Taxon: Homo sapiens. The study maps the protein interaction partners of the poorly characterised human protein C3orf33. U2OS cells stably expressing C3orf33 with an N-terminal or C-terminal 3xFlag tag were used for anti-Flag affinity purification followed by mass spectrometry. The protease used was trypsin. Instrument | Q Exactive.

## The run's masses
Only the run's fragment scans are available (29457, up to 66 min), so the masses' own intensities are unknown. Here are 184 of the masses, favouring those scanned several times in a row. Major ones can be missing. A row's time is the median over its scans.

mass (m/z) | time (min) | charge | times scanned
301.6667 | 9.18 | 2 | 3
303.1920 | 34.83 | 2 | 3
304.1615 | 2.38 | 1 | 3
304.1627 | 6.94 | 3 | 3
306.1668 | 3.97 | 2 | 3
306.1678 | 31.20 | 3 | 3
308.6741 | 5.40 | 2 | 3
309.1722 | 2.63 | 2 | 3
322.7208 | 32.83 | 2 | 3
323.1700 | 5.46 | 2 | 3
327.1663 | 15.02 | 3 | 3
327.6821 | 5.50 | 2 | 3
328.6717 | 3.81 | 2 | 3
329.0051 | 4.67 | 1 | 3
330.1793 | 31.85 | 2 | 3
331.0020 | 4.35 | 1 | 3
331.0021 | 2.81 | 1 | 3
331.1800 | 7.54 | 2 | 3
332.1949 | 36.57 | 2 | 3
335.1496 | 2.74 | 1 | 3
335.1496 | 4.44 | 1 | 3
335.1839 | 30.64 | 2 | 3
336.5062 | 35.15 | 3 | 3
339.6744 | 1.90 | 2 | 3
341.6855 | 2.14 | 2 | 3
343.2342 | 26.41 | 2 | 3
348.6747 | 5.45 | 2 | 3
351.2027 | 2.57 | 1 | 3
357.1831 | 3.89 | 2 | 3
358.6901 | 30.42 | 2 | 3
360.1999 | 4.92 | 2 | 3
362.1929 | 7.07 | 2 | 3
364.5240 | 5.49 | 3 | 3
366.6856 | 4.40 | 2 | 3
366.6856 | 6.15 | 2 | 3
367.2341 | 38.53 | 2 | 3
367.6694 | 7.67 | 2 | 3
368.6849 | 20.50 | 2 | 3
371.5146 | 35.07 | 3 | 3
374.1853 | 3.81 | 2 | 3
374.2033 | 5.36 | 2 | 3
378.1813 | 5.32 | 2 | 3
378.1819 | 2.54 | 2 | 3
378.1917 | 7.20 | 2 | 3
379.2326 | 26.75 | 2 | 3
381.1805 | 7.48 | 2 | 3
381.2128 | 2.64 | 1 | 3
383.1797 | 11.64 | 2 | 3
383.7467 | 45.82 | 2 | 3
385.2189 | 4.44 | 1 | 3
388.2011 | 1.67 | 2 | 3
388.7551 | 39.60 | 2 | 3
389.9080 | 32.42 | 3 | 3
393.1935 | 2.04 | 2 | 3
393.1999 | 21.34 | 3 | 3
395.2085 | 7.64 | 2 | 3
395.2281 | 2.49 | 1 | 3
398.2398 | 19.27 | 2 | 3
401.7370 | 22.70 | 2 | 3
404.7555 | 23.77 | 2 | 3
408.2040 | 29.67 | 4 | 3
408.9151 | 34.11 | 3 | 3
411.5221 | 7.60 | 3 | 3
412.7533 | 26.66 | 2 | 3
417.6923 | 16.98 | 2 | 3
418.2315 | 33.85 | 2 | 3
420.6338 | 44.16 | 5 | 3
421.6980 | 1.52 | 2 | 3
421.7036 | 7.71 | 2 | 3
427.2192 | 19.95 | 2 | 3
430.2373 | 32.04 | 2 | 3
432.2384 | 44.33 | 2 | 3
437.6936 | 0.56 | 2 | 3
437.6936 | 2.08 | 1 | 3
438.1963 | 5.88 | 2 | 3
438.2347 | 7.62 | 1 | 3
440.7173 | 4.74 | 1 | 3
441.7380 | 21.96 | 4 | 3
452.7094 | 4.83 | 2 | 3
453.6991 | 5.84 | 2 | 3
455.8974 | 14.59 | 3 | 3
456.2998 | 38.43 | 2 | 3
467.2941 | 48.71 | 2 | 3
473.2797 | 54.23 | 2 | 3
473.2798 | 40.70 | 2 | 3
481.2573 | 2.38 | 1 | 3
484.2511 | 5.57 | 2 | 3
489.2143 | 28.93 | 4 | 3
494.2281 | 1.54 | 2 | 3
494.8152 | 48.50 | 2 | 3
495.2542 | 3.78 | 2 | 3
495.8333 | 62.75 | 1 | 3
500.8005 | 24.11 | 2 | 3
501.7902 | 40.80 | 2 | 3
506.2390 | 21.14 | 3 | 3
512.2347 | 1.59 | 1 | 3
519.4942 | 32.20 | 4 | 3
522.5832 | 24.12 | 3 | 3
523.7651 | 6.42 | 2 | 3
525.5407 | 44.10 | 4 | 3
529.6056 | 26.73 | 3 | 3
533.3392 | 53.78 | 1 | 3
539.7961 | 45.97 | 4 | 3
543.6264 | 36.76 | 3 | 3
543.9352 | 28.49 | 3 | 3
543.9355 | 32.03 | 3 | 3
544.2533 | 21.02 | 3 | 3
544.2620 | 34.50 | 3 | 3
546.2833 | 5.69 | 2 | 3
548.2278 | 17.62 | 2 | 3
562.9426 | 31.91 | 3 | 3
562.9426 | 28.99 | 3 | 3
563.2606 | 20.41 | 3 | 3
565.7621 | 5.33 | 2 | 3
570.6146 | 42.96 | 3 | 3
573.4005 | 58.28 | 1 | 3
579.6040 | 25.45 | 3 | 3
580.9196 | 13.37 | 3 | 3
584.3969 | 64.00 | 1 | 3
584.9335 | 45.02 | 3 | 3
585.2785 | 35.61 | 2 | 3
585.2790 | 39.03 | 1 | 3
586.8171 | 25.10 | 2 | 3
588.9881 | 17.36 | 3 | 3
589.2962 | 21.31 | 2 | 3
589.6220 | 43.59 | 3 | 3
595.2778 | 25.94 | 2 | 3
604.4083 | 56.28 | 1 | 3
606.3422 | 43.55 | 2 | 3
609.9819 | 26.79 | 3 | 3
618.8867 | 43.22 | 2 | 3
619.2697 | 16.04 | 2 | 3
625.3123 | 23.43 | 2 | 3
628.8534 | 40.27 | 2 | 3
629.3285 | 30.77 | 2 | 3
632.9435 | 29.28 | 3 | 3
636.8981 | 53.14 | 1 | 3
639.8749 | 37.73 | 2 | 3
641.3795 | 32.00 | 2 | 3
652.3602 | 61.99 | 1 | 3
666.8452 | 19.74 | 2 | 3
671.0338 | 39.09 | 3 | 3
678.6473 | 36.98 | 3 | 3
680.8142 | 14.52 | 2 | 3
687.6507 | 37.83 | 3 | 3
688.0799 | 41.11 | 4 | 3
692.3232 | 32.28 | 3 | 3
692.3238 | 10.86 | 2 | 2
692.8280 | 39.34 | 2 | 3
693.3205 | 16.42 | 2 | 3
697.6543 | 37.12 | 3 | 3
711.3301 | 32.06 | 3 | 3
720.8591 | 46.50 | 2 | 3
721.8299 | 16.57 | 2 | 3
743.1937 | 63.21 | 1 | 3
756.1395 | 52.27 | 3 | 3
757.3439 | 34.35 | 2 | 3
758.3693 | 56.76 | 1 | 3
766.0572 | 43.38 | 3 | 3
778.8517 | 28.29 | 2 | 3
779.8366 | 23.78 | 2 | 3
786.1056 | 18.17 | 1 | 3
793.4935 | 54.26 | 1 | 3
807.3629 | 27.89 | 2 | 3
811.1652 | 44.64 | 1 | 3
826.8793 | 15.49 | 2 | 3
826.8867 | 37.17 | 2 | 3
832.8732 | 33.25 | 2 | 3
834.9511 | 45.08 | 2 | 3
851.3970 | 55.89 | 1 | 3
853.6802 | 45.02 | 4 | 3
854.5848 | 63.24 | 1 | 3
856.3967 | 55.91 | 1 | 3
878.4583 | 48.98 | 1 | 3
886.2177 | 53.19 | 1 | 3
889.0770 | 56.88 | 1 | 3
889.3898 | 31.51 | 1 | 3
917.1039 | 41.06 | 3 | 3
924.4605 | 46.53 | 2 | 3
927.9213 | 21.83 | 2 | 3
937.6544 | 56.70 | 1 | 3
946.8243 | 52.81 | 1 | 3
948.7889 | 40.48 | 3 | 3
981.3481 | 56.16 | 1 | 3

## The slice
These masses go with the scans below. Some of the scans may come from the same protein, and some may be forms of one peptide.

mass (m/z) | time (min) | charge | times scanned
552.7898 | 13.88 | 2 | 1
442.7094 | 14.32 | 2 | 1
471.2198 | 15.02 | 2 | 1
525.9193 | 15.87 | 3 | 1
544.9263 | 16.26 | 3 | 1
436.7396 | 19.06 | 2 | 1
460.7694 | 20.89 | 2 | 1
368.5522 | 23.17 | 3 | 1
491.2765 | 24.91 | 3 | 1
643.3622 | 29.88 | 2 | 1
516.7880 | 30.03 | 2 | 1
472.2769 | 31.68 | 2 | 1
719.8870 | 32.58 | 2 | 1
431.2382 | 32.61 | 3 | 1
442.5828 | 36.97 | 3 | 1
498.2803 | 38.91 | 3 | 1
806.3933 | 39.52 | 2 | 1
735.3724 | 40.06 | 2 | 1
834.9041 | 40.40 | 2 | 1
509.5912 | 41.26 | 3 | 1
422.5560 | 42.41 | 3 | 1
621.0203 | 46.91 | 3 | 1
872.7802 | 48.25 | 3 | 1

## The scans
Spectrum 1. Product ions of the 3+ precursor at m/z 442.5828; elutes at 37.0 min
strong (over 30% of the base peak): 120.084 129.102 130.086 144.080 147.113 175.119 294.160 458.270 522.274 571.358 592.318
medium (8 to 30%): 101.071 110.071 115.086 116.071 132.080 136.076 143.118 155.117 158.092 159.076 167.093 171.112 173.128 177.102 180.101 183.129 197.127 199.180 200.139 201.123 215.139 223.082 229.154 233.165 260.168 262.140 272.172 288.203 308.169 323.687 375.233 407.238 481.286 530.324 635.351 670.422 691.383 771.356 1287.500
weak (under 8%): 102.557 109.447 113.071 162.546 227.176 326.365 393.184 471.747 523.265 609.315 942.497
Proposed peptide: [Carbamidomethyl]-VHIGQVIM[Oxidation]SIR, probability 0.45; else VH[Carbamidomethyl]IGQVIM[Oxidation]SIR, probability 0.30; else another sequence or form, probability 0.25
Source protein: Ribosomal protein uL16-like (RPL10L, Q96L21) (or a close relative), if the peptide is right
Peak annotations, assuming the first: 101.071: imm. Q, 110.071: imm. H, 129.102: a1, 158.092: y1-NH3, 175.119: y1, 288.203: y2, 294.160: b2, 308.169: internal-HIG, 375.233: y3, 407.238: b3, 458.270: y4-CH4SO, 522.274: y4, 571.358: y5-CH4SO, 592.318: b5, 635.351: y5, 670.422: y6-CH4SO, 691.383: b6

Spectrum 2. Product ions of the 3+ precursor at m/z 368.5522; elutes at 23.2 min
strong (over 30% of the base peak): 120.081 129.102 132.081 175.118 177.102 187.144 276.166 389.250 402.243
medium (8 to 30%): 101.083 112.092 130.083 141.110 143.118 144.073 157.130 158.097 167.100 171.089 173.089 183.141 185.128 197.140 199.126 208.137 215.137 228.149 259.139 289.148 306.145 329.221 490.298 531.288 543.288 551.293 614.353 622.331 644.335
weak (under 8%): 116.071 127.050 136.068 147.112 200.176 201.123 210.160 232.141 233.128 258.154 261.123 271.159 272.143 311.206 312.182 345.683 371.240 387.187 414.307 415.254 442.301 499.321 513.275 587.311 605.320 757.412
Proposed peptide: KVTLGDTLTR, probability 0.99
Source protein: Apoptotic chromatin condensation inducer in the nucleus (ACIN1, Q9UKV3)
Peak annotations: 175.118: y1, 200.176: a2, 210.160: b2-H2O, 258.154: y2-H2O, 259.139: y2-NH3, 276.166: y2, 311.206: b3-H2O, 329.221: b3, 371.240: y3-H2O, 387.187: internal-TLGD, 389.250: y3, 414.307: a4, 442.301: b4, 490.298: y4, 499.321: b5, 587.311: y5-H2O, 605.320: y5, 614.353: b6, 644.335: y6-H2O, 757.412: y7-H2O

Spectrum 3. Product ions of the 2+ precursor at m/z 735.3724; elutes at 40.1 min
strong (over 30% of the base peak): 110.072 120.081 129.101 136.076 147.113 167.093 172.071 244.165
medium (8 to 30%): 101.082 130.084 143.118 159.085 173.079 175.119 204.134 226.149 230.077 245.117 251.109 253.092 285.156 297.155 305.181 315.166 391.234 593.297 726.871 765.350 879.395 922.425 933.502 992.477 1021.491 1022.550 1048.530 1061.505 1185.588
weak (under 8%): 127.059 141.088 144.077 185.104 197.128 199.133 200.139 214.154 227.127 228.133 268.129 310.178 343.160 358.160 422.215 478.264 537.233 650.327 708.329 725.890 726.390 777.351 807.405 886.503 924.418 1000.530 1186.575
Proposed peptide: NGIHDLDNISFPK, probability 0.99
Source protein: Proteasome subunit beta type-2 (PSMB2, P49721)
Peak annotations: 110.072: imm. H, 120.081: imm. F, 129.101: y1-H2O, 130.084: y1-NH3, 144.077: a2, 147.113: y1, 172.071: b2, 200.139: internal-NI-CO, 228.133: internal-NI, 230.077: internal-DN, 244.165: y2, 253.092: internal-HD, 268.129: b3-NH3, 285.156: b3, 297.155: internal-NIS-H2O, 315.166: internal-NIS, 343.160: internal-LDN, 391.234: y3, 422.215: b4, 478.264: y4, 593.297: y10²⁺, 650.327: b6, 765.350: b7, 879.395: b8, 933.502: y8, 992.477: b9, 1048.530: y9, 1061.505: b10-H2O, 1185.588: y10

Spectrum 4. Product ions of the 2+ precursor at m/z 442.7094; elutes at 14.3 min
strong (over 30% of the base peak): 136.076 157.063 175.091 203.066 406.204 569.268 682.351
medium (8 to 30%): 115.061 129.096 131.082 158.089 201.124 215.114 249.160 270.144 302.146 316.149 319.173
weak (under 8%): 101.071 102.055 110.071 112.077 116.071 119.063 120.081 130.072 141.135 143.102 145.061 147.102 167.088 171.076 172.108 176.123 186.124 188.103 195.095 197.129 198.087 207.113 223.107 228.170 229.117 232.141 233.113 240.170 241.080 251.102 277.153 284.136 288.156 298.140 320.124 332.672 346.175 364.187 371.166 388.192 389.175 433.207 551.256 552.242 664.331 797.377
Proposed peptide: SDLYSSGR, probability 0.99
Source protein: RNA-binding motif protein, X chromosome (RBMX, P38159)
Peak annotations: 136.076: imm. Y, 145.061: internal-SG, 195.095: y4-NH3²⁺, 201.124: internal-DL-CO, 203.066: b2, 215.114: y2-NH3, 223.107: internal-YS-CO, 229.117: internal-DL, 232.141: y2, 249.160: internal-LY-CO, 251.102: internal-YS, 277.153: internal-LY, 288.156: a3, 298.140: b3-H2O, 302.146: y3-NH3, 316.149: b3, 319.173: y3, 332.672: y6-H2O²⁺, 346.175: internal-LYS-H2O, 364.187: internal-LYS, 388.192: y4-H2O, 389.175: y4-NH3, 406.204: y4, 551.256: y5-H2O, 552.242: y5-NH3, 569.268: y5, 682.351: y6, 797.377: y7

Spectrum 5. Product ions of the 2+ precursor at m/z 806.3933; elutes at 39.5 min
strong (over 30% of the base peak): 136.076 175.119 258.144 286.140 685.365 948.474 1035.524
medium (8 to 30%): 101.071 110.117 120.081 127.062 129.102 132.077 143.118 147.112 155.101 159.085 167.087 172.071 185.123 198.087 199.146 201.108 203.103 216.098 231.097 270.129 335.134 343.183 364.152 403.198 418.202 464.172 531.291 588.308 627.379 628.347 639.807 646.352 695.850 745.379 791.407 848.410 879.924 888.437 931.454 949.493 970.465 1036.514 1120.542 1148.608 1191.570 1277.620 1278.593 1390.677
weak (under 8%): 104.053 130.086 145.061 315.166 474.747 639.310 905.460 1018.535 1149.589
Proposed peptide: NGYELSPTAAANFTR, probability 0.90
Source protein: Proteasome subunit beta type-2 (PSMB2, P49721)
Peak annotations: 120.081: imm. F, 136.076: imm. Y, 172.071: b2, 175.119: y1, 286.140: internal-SPT, 315.166: internal-TAAA, 335.134: b3, 464.172: b4, 474.747: y9²⁺, 931.454: y9-NH3, 948.474: y9, 1035.524: y10, 1148.608: y11

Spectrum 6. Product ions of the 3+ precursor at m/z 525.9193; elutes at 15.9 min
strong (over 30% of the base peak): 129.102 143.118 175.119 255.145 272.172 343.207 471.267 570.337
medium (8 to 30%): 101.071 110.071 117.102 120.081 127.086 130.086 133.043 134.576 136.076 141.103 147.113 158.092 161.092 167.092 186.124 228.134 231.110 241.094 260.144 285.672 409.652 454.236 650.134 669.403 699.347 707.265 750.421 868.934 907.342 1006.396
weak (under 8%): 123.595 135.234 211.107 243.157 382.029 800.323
Proposed peptide: TSC[Carbamidomethyl]KDDEAVVQAPR, probability 0.99
Source protein: Nuclear pore complex protein Nup214 (NUP214, P35658)
Peak annotations: 101.071: imm. Q, 133.043: imm. C(cam), 158.092: y1-NH3, 161.092: a2, 175.119: y1, 228.134: internal-VQ, 255.145: y2-NH3, 272.172: y2, 285.672: y5²⁺, 343.207: y3, 409.652: b7-H2O²⁺, 454.236: y4-NH3, 471.267: y4, 570.337: y5, 669.403: y6, 707.265: b6, 907.342: b8, 1006.396: b9

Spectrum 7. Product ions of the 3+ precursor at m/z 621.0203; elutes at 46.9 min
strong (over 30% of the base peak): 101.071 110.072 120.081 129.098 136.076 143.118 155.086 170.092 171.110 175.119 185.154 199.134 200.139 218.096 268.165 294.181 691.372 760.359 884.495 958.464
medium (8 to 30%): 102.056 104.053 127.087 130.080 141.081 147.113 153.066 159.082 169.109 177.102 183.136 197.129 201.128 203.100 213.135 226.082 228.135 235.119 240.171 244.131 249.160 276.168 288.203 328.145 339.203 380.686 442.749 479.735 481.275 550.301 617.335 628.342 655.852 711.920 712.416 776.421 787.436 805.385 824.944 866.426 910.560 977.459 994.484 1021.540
Proposed peptide: VLPGIAAAFHPGLAAAASAR, probability 0.90
Source protein: Aspartate aminotransferase, mitochondrial (GOT2, P00505)
Peak annotations: 110.072: imm. H, 120.081: imm. F, 175.119: y1, 268.165: internal-LPG, 339.203: internal-PGIA, 442.749: y10²⁺, 481.275: internal-PGIAAA, 550.301: y18³⁺, 617.335: y7, 655.852: y14²⁺, 691.372: y15²⁺, 712.416: y8-H2O, 776.421: y17²⁺, 787.436: y9, 824.944: y18²⁺, 884.495: y10, 1021.540: y11

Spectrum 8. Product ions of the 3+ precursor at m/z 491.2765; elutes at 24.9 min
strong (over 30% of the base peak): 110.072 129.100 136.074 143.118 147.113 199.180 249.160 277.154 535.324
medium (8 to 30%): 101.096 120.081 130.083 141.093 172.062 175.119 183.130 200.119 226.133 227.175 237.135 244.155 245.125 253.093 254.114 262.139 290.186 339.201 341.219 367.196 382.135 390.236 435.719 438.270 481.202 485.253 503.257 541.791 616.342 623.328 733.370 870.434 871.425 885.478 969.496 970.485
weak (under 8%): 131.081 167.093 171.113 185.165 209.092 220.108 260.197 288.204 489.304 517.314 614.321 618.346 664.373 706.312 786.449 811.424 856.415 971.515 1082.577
Proposed peptide: IIYIVHDEVKDK, probability 0.99
Source protein: Proteasome subunit alpha type-3 (PSMA3, P25788)
Peak annotations: 110.072: imm. H, 129.100: y1-H2O, 136.074: imm. Y, 147.113: y1, 199.180: a2, 227.175: b2, 262.139: y2, 382.135: internal-HDE, 390.236: b3, 435.719: y7²⁺, 481.202: internal-VHDE, 485.253: y8²⁺, 489.304: y4, 541.791: b9²⁺, 614.321: y10-H2O²⁺, 618.346: y5, 623.328: y10²⁺, 733.370: y6, 870.434: y7, 969.496: y8, 1082.577: b9

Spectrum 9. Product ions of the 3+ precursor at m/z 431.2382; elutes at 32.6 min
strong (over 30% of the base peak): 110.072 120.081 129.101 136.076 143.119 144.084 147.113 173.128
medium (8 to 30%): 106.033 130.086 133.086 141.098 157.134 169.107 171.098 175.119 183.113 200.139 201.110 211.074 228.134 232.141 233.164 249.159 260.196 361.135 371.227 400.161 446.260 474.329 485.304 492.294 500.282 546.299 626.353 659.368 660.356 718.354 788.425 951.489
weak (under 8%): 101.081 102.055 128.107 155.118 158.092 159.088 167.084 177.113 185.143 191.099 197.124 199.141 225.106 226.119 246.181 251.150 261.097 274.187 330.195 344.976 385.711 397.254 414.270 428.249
Proposed peptide: LNLYELKE[Carbamidomethyl]GR, probability 0.45; else LNLYELK[Carbamidomethyl]EGR, probability 0.30; else another sequence or form, probability 0.25
Source protein: Proteasome subunit beta type-3 (PSMB3, P49720), if the peptide is right
Peak annotations, assuming the first: 102.055: imm. E, 136.076: imm. Y, 158.092: y1-NH3, 175.119: y1, 200.139: a2, 228.134: b2, 232.141: y2, 330.195: y5²⁺, 385.711: y6-H2O²⁺, 546.299: y4, 788.425: y6, 951.489: y7

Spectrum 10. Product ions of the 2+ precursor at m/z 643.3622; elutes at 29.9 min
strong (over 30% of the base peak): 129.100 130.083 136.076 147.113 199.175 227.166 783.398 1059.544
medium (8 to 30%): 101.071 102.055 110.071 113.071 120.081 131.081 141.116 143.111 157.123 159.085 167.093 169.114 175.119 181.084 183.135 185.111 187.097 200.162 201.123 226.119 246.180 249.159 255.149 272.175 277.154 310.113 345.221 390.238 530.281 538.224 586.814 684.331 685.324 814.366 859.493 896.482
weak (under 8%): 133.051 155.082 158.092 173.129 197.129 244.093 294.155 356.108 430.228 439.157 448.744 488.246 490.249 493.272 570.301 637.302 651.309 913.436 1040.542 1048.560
Compared with scan 8, the neutral mass is about 186.10 Da lighter. Shared peaks include scan 8's b3 and y1. Shifted by that mass, divided by the ion's charge: that scan's y7 to 684.331 (y5 here), y8 to 783.398 (y6 here), y10²⁺ to 530.281 (y8²⁺ here).
Proposed peptide: IIYIVH[Carbamidomethyl]DEVK, probability 0.75; else another sequence or form, probability 0.25
Source protein: Proteasome subunit alpha type-3 (PSMA3, P25788), if the peptide is right
Peak annotations: 102.055: imm. E, 110.071: imm. H, 129.100: y1-H2O, 136.076: imm. Y, 147.113: y1, 246.180: y2, 390.238: b3, 439.157: internal-H[Carbamidomethyl]DE, 448.744: y7²⁺, 490.249: y4, 530.281: y8²⁺, 538.224: internal-VH[Carbamidomethyl]DE, 570.301: b9²⁺, 586.814: y9²⁺, 684.331: y5, 783.398: y6, 896.482: y7, 1040.542: b8, 1059.544: y8

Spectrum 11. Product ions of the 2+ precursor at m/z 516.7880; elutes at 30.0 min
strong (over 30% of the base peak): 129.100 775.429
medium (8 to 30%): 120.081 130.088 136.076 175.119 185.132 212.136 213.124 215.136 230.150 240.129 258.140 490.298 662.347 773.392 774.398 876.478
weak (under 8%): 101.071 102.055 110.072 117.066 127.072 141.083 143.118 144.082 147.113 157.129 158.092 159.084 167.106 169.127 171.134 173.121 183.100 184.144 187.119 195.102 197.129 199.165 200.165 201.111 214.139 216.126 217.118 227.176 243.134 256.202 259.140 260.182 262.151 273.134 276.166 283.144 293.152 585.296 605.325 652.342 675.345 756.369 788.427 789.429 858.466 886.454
Against scan 2, the neutral mass is about 71.07 Da lighter. Shared peaks include that scan's y1, y2, y4 and y5.
Proposed peptide: [Carbamidomethyl]-VTLGDTLTR, probability 0.90
Source protein: Apoptotic chromatin condensation inducer in the nucleus (ACIN1, Q9UKV3)
Peak annotations: 129.100: a1, 158.092: y1-NH3, 175.119: y1, 230.150: a2, 259.140: y2-NH3, 276.166: y2, 490.298: y4, 605.325: y5, 662.347: y6, 775.429: y7, 876.478: y8

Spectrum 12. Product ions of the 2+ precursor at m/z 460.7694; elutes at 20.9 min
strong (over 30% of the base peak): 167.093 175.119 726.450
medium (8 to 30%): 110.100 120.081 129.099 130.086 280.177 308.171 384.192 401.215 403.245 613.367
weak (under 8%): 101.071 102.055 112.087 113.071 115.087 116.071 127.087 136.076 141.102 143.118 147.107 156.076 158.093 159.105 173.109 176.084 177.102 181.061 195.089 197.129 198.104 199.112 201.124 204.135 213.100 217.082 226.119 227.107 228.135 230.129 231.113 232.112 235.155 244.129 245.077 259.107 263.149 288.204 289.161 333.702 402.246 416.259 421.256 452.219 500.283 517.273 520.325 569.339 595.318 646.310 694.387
Proposed peptide: H[Carbamidomethyl]LLVPER, probability 0.55; else [Carbamidomethyl]-HLLVPER, probability 0.30
Source protein: Nuclear pore complex protein Nup214 (NUP214, P35658)
Peak annotations, assuming the first: 102.055: imm. E, 112.087: imm. R-NH3, 158.093: y1-NH3, 167.093: a1, 175.119: y1, 197.129: internal-VP, 280.177: a2, 308.171: b2, 384.192: y3-NH3, 401.215: y3, 403.245: b3-H2O, 421.256: b3, 500.283: y4, 520.325: b4, 613.367: y5, 726.450: y6

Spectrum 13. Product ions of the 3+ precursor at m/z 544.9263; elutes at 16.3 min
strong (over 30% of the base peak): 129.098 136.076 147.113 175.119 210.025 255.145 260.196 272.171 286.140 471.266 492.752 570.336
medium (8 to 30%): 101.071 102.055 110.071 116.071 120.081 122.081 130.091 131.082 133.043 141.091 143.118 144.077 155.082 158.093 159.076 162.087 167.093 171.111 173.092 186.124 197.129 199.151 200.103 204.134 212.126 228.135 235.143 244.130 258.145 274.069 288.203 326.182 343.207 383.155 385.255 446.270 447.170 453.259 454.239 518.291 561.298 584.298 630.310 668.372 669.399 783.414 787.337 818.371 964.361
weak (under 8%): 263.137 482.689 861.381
Compared with scan 6, this peptide measures about 57.02 Da heavier. Recurring here: that scan's y1, y2, y3, y4, y5 and y6. Moved by the same mass: that scan's b8 to 964.361.
Proposed peptide: [Carbamidomethyl]-TSC[Carbamidomethyl]KDDEAVVQAPR, probability 0.85; else another sequence or form, probability 0.15
Source protein: Nuclear pore complex protein Nup214 (NUP214, P35658)
Peak annotations: 101.071: imm. Q, 102.055: imm. E, 131.082: a1, 133.043: imm. C(cam), 158.093: y1-NH3, 159.076: b1, 175.119: y1, 255.145: y2-NH3, 272.171: y2, 326.182: y3-NH3, 343.207: y3, 447.170: b7²⁺, 453.259: y4-H2O, 454.239: y4-NH3, 471.266: y4, 482.689: b8²⁺, 492.752: y9²⁺, 570.336: y5, 669.399: y6, 964.361: b8

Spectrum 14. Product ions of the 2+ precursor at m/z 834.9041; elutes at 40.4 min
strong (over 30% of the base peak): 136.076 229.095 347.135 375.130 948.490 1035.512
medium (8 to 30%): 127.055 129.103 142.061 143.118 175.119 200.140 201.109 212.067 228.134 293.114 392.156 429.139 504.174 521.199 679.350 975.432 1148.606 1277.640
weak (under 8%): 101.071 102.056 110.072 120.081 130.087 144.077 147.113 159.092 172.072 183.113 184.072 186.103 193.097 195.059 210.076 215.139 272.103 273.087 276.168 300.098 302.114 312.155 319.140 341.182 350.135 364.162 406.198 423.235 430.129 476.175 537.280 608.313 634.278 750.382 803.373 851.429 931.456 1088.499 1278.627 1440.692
Against scan 5, this peptide measures about 57.02 Da heavier. Recurring here: scan 5's y1, y9, y10 and y11. Shifted by that mass: that scan's b2 to 229.095, b3 to 392.156, b4 to 521.199.
Proposed peptide: [Carbamidomethyl]-NGYELSPTAAANFTR, probability 0.85; else another sequence or form, probability 0.15
Source protein: Proteasome subunit beta type-2 (PSMB2, P49721)
Peak annotations: 102.056: imm. E, 120.081: imm. F, 136.076: imm. Y, 144.077: a1, 172.072: b1, 175.119: y1, 212.067: b2-NH3, 229.095: b2, 276.168: y2, 293.114: internal-YE, 341.182: internal-PTAA, 350.135: internal-GYE, 364.162: a3, 375.130: b3-NH3, 392.156: b3, 406.198: internal-YEL, 423.235: y3, 504.174: b4-NH3, 521.199: b4, 537.280: y4, 608.313: y5, 634.278: b5, 679.350: y6, 750.382: y7, 851.429: y8, 931.456: y9-NH3, 948.490: y9, 1035.512: y10, 1148.606: y11, 1277.640: y12, 1440.692: y13

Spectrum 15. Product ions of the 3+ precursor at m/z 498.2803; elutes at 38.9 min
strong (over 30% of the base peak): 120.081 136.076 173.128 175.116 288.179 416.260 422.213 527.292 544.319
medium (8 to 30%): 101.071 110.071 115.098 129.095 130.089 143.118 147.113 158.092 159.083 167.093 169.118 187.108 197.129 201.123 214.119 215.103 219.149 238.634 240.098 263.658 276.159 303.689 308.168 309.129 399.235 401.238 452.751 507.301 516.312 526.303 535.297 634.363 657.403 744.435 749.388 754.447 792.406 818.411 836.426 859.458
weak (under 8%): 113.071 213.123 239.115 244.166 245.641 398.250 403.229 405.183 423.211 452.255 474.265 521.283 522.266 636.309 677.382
Proposed peptide: LNH[Carbamidomethyl]LVDSLQQLR, probability 0.35; else [Carbamidomethyl]-LNHLVDSLQQLR, probability 0.35; else another sequence or form, probability 0.30
Source protein: Nuclear pore complex protein Nup214 (NUP214, P35658), if the peptide is right
Peak annotations, assuming the first: 101.071: imm. Q, 110.071: imm. H, 158.092: y1-NH3, 173.128: internal-SL-CO, 175.116: y1, 187.108: internal-VD-CO, 201.123: internal-SL, 215.103: internal-VD, 308.168: internal-H[Carbamidomethyl]L, 309.129: internal-NH[Carbamidomethyl], 398.250: y3-H2O, 399.235: y3-NH3, 405.183: b3-NH3, 416.260: y3, 422.213: b3, 507.301: a4, 521.283: internal-NH[Carbamidomethyl]LV, 522.266: internal-H[Carbamidomethyl]LVD, 527.292: y4-NH3, 535.297: b4, 544.319: y4, 634.363: b5, 657.403: y5, 744.435: y6, 749.388: b6, 818.411: b7-H2O, 836.426: b7, 859.458: y7

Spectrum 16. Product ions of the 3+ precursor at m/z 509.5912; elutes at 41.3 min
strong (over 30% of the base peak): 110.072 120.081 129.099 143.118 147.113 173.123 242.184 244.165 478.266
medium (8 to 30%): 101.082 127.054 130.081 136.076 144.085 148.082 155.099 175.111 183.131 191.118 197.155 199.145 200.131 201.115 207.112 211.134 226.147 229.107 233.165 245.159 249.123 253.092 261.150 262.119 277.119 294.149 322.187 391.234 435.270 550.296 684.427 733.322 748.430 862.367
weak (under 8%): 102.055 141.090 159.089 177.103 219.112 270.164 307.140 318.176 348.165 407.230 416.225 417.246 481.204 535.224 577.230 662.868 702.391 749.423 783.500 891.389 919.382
Proposed peptide: NGIH[Carbamidomethyl]DLDNISFPK, probability 0.20; else [Carbamidomethyl]-NGIHDLDNISFPK, probability 0.10; else another sequence or form, probability 0.70
Source protein: Proteasome subunit beta type-2 (PSMB2, P49721), if the peptide is right
Peak annotations, assuming the first: 110.072: imm. H, 120.081: imm. F, 147.113: y1, 244.165: y2, 391.234: y3, 478.266: y4, 577.230: b5-NH3, 919.382: b8-NH3

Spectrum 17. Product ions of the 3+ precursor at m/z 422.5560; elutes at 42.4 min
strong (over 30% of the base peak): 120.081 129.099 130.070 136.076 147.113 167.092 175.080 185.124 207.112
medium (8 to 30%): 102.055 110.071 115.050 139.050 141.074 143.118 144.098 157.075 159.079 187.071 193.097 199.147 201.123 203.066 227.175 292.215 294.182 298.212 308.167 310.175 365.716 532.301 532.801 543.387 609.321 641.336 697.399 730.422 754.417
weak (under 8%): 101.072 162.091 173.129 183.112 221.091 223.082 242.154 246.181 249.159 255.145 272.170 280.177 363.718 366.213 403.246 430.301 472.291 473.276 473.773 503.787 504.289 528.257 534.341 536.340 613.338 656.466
Proposed peptide: DSGYLH[Carbamidomethyl]LLYK, probability 0.90
Source protein: Nuclear pore complex protein Nup214 (NUP214, P35658)
Peak annotations: 110.071: imm. H, 136.076: imm. Y, 147.113: y1, 203.066: b2, 310.175: y2, 365.716: y5²⁺, 503.787: y7²⁺, 504.289: y7²⁺ M+1, 528.257: internal-GYLH[Carbamidomethyl], 532.301: y8²⁺, 534.341: internal-LH[Carbamidomethyl]LL, 536.340: y4, 730.422: y5

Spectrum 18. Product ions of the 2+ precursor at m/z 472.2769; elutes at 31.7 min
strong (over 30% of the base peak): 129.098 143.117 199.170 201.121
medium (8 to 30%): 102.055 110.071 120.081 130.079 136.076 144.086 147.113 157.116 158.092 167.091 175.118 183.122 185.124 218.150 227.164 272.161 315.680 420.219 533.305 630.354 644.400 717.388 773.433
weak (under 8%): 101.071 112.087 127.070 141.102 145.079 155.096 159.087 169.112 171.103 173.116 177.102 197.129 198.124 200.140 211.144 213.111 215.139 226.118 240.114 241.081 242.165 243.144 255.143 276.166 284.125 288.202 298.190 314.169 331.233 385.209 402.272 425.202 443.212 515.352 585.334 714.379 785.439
Proposed peptide: [Carbamidomethyl]-IEELALAK, probability 0.90
Source protein: Apoptotic chromatin condensation inducer in the nucleus (ACIN1, Q9UKV3) (or a close relative)
Peak annotations: 102.055: imm. E, 143.117: a1, 147.113: y1, 200.140: y2-H2O, 201.121: y2-NH3, 218.150: y2, 272.161: a2, 314.169: internal-ELA, 331.233: y3, 402.272: y4, 443.212: internal-EELA, 515.352: y5, 644.400: y6, 773.433: y7

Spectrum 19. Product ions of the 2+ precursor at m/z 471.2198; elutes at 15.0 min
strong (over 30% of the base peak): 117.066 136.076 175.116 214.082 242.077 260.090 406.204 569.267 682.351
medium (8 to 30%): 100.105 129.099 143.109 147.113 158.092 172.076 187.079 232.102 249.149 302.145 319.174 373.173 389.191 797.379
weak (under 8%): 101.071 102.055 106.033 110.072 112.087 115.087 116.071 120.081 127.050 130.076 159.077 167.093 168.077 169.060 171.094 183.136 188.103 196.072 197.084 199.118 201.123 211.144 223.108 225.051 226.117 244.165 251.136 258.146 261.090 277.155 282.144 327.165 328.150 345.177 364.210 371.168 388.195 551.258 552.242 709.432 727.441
Compared with scan 4, this peptide measures about 57.02 Da heavier. The peaks in common include that scan's y3, y4, y5, y6 and y7. Shifted by that mass: that scan's b2 to 260.090, b3 to 373.173.
Proposed peptide: [Carbamidomethyl]-SDLYSSGR, probability 0.90
Source protein: RNA-binding motif protein, X chromosome (RBMX, P38159)
Peak annotations: 112.087: imm. R-NH3, 117.066: a1, 136.076: imm. Y, 158.092: y1-NH3, 175.116: y1, 242.077: b2-H2O, 260.090: b2, 277.155: internal-LY, 302.145: y3-NH3, 319.174: y3, 345.177: a3, 373.173: b3, 388.195: y4-H2O, 406.204: y4, 551.258: y5-H2O, 552.242: y5-NH3, 569.267: y5, 682.351: y6, 797.379: y7

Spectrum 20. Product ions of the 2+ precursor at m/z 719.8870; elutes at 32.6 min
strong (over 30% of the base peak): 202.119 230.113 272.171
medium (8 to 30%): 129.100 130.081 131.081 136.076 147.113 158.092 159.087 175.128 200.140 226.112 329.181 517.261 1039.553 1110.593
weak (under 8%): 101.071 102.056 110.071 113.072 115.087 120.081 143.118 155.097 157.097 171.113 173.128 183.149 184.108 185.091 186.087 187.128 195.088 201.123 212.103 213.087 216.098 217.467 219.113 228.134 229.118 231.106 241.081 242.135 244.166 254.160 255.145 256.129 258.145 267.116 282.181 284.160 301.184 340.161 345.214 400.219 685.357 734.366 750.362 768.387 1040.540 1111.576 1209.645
Proposed peptide: [Carbamidomethyl]-TAVAPSAVNLADPR, probability 0.35; else another sequence or form, probability 0.65
Source protein: Serine/arginine repetitive matrix protein 2 (SRRM2, Q9UQ35), if the peptide is right
Peak annotations: 131.081: a1, 143.118: internal-AV-CO, 157.097: internal-PS-CO, 158.092: y1-NH3, 171.113: internal-AV, 185.091: internal-PS, 200.140: internal-NL-CO, 202.119: a2, 212.103: b2-H2O, 213.087: internal-DP, 228.134: internal-NL, 230.113: b2, 254.160: y2-H2O, 255.145: y2-NH3, 256.129: internal-APS, 258.145: internal-SAV, 272.171: y2, 301.184: a3, 329.181: b3, 400.219: b4, 685.357: y6, 1039.553: y10, 1110.593: y11

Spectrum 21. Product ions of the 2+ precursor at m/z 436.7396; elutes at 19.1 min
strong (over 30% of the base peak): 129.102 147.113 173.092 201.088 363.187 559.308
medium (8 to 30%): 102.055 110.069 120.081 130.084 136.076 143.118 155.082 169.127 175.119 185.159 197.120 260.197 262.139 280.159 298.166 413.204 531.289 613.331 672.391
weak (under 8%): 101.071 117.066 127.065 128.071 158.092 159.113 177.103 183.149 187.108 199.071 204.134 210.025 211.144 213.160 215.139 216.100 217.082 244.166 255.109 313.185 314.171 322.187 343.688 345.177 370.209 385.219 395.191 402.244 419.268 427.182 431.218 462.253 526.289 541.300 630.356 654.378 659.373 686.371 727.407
Proposed peptide: AELPVTDK, probability 0.99
Source protein: Nuclear pore complex protein Nup214 (NUP214, P35658)
Peak annotations: 102.055: imm. E, 129.102: y1-H2O, 130.084: y1-NH3, 147.113: y1, 173.092: a2, 183.149: internal-LP-CO, 199.071: internal-TD-H2O, 201.088: b2, 211.144: internal-LP, 217.082: internal-TD, 262.139: y2, 280.159: y5²⁺, 314.171: b3, 345.177: y3-H2O, 363.187: y3, 413.204: internal-PVTD, 462.253: y4, 541.300: y5-H2O, 559.308: y5, 654.378: y6-H2O, 672.391: y6

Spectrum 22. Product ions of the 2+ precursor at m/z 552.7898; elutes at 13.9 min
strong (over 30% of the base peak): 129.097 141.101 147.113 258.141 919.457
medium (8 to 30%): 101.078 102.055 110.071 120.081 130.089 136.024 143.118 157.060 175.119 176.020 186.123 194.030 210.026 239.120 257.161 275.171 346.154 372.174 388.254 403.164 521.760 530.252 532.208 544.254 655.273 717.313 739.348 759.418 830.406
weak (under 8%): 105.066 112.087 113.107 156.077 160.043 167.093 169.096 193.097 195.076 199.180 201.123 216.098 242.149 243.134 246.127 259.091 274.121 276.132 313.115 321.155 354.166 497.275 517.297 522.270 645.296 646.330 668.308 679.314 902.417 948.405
Proposed peptide: [Carbamidomethyl]-KC[Carbamidomethyl]LEELQK, probability 0.75; else K[Carbamidomethyl]C[Carbamidomethyl]LEELQK, probability 0.15
Source protein: Proteasome subunit beta type-2 (PSMB2, P49721)
Peak annotations, assuming the first: 102.055: imm. E, 147.113: y1, 186.123: b1, 257.161: y2-H2O, 258.141: y2-NH3, 275.171: y2, 346.154: b2, 354.166: internal-LEE-H2O, 372.174: internal-LEE, 388.254: y3, 403.164: internal-C[Carbamidomethyl]LE, 517.297: y4, 532.208: internal-C[Carbamidomethyl]LEE, 759.418: y6, 830.406: b6, 919.457: y7

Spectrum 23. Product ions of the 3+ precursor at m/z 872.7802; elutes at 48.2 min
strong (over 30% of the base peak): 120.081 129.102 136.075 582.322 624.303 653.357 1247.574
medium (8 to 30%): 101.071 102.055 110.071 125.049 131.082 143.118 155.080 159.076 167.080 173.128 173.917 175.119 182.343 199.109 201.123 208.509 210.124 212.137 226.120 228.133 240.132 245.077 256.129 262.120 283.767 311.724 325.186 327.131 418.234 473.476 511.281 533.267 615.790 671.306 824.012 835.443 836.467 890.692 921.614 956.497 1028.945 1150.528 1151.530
Proposed peptide: [Carbamidomethyl]-TPAALAALSLTGSGTPPTAANYPSSSR, probability 0.30; else another sequence or form, probability 0.70
Source protein: Serine/arginine repetitive matrix protein 2 (SRRM2, Q9UQ35), if the peptide is right
Peak annotations: 131.082: a1, 136.075: imm. Y, 159.076: b1, 175.119: y1, 228.133: a2, 240.132: internal-PAA, 256.129: b2, 511.281: b5, 533.267: y5, 582.322: b6, 615.790: y12-NH3²⁺, 624.303: y12²⁺, 653.357: b7, 1150.528: y11, 1151.530: y11 M+1

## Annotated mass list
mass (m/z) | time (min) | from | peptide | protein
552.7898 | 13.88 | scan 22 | [Carbamidomethyl]-KC[Carbamidomethyl]LEELQK (site uncertain) | PSMB2
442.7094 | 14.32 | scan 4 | SDLYSSGR | RBMX
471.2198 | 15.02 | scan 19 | [Carbamidomethyl]-SDLYSSGR | RBMX
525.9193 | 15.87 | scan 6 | TSC[Carbamidomethyl]KDDEAVVQAPR | NUP214
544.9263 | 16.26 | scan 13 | [Carbamidomethyl]-TSC[Carbamidomethyl]KDDEAVVQAPR | NUP214
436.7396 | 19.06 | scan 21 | AELPVTDK | NUP214
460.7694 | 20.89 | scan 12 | H[Carbamidomethyl]LLVPER (site uncertain) | NUP214
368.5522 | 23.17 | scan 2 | KVTLGDTLTR | ACIN1
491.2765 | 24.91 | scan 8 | IIYIVHDEVKDK | PSMA3
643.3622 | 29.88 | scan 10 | IIYIVH[Carbamidomethyl]DEVK (uncertain) | PSMA3, if the peptide is right
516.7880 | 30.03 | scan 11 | [Carbamidomethyl]-VTLGDTLTR | ACIN1
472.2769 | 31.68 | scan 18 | [Carbamidomethyl]-IEELALAK | ACIN1 (or a close relative)
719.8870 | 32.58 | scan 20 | [Carbamidomethyl]-TAVAPSAVNLADPR (only a guess) | SRRM2, if the peptide is right
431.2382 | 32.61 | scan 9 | LNLYELKE[Carbamidomethyl]GR (only a guess) | PSMB3, if the peptide is right
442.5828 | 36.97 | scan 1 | [Carbamidomethyl]-VHIGQVIM[Oxidation]SIR (only a guess) | RPL10L (or a close relative), if the peptide is right
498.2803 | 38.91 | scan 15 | LNH[Carbamidomethyl]LVDSLQQLR (only a guess) | NUP214, if the peptide is right
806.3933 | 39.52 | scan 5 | NGYELSPTAAANFTR | PSMB2
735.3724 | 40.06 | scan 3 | NGIHDLDNISFPK | PSMB2
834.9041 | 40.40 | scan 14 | [Carbamidomethyl]-NGYELSPTAAANFTR | PSMB2
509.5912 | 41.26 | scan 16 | NGIH[Carbamidomethyl]DLDNISFPK (only a guess) | PSMB2, if the peptide is right
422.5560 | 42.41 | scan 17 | DSGYLH[Carbamidomethyl]LLYK | NUP214
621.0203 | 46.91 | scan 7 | VLPGIAAAFHPGLAAAASAR | GOT2
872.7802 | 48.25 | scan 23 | [Carbamidomethyl]-TPAALAALSLTGSGTPPTAANYPSSSR (only a guess) | SRRM2, if the peptide is right

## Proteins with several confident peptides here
- Scans 2, 11 and 18: 3 peptides of Apoptotic chromatin condensation inducer in the nucleus (ACIN1, Q9UKV3). These scans cover residues 533-540 and 970-979 of its 1341 residues. 1 of the peptides could also come from a close relative.
- Scans 3, 5, 14 and 22: 3 peptides of Proteasome subunit beta type-2 (PSMB2, P49721). These scans cover residues 71-85, 162-169 and 186-198 of its 201 residues. Scan 16 may belong here too.
- Scans 6, 12, 13, 17 and 21: 4 peptides of Nuclear pore complex protein Nup214 (NUP214, P35658). These scans cover residues 349-356, 791-800, 848-854 and 1001-1014 of its 2090 residues. Scan 15 may belong here too.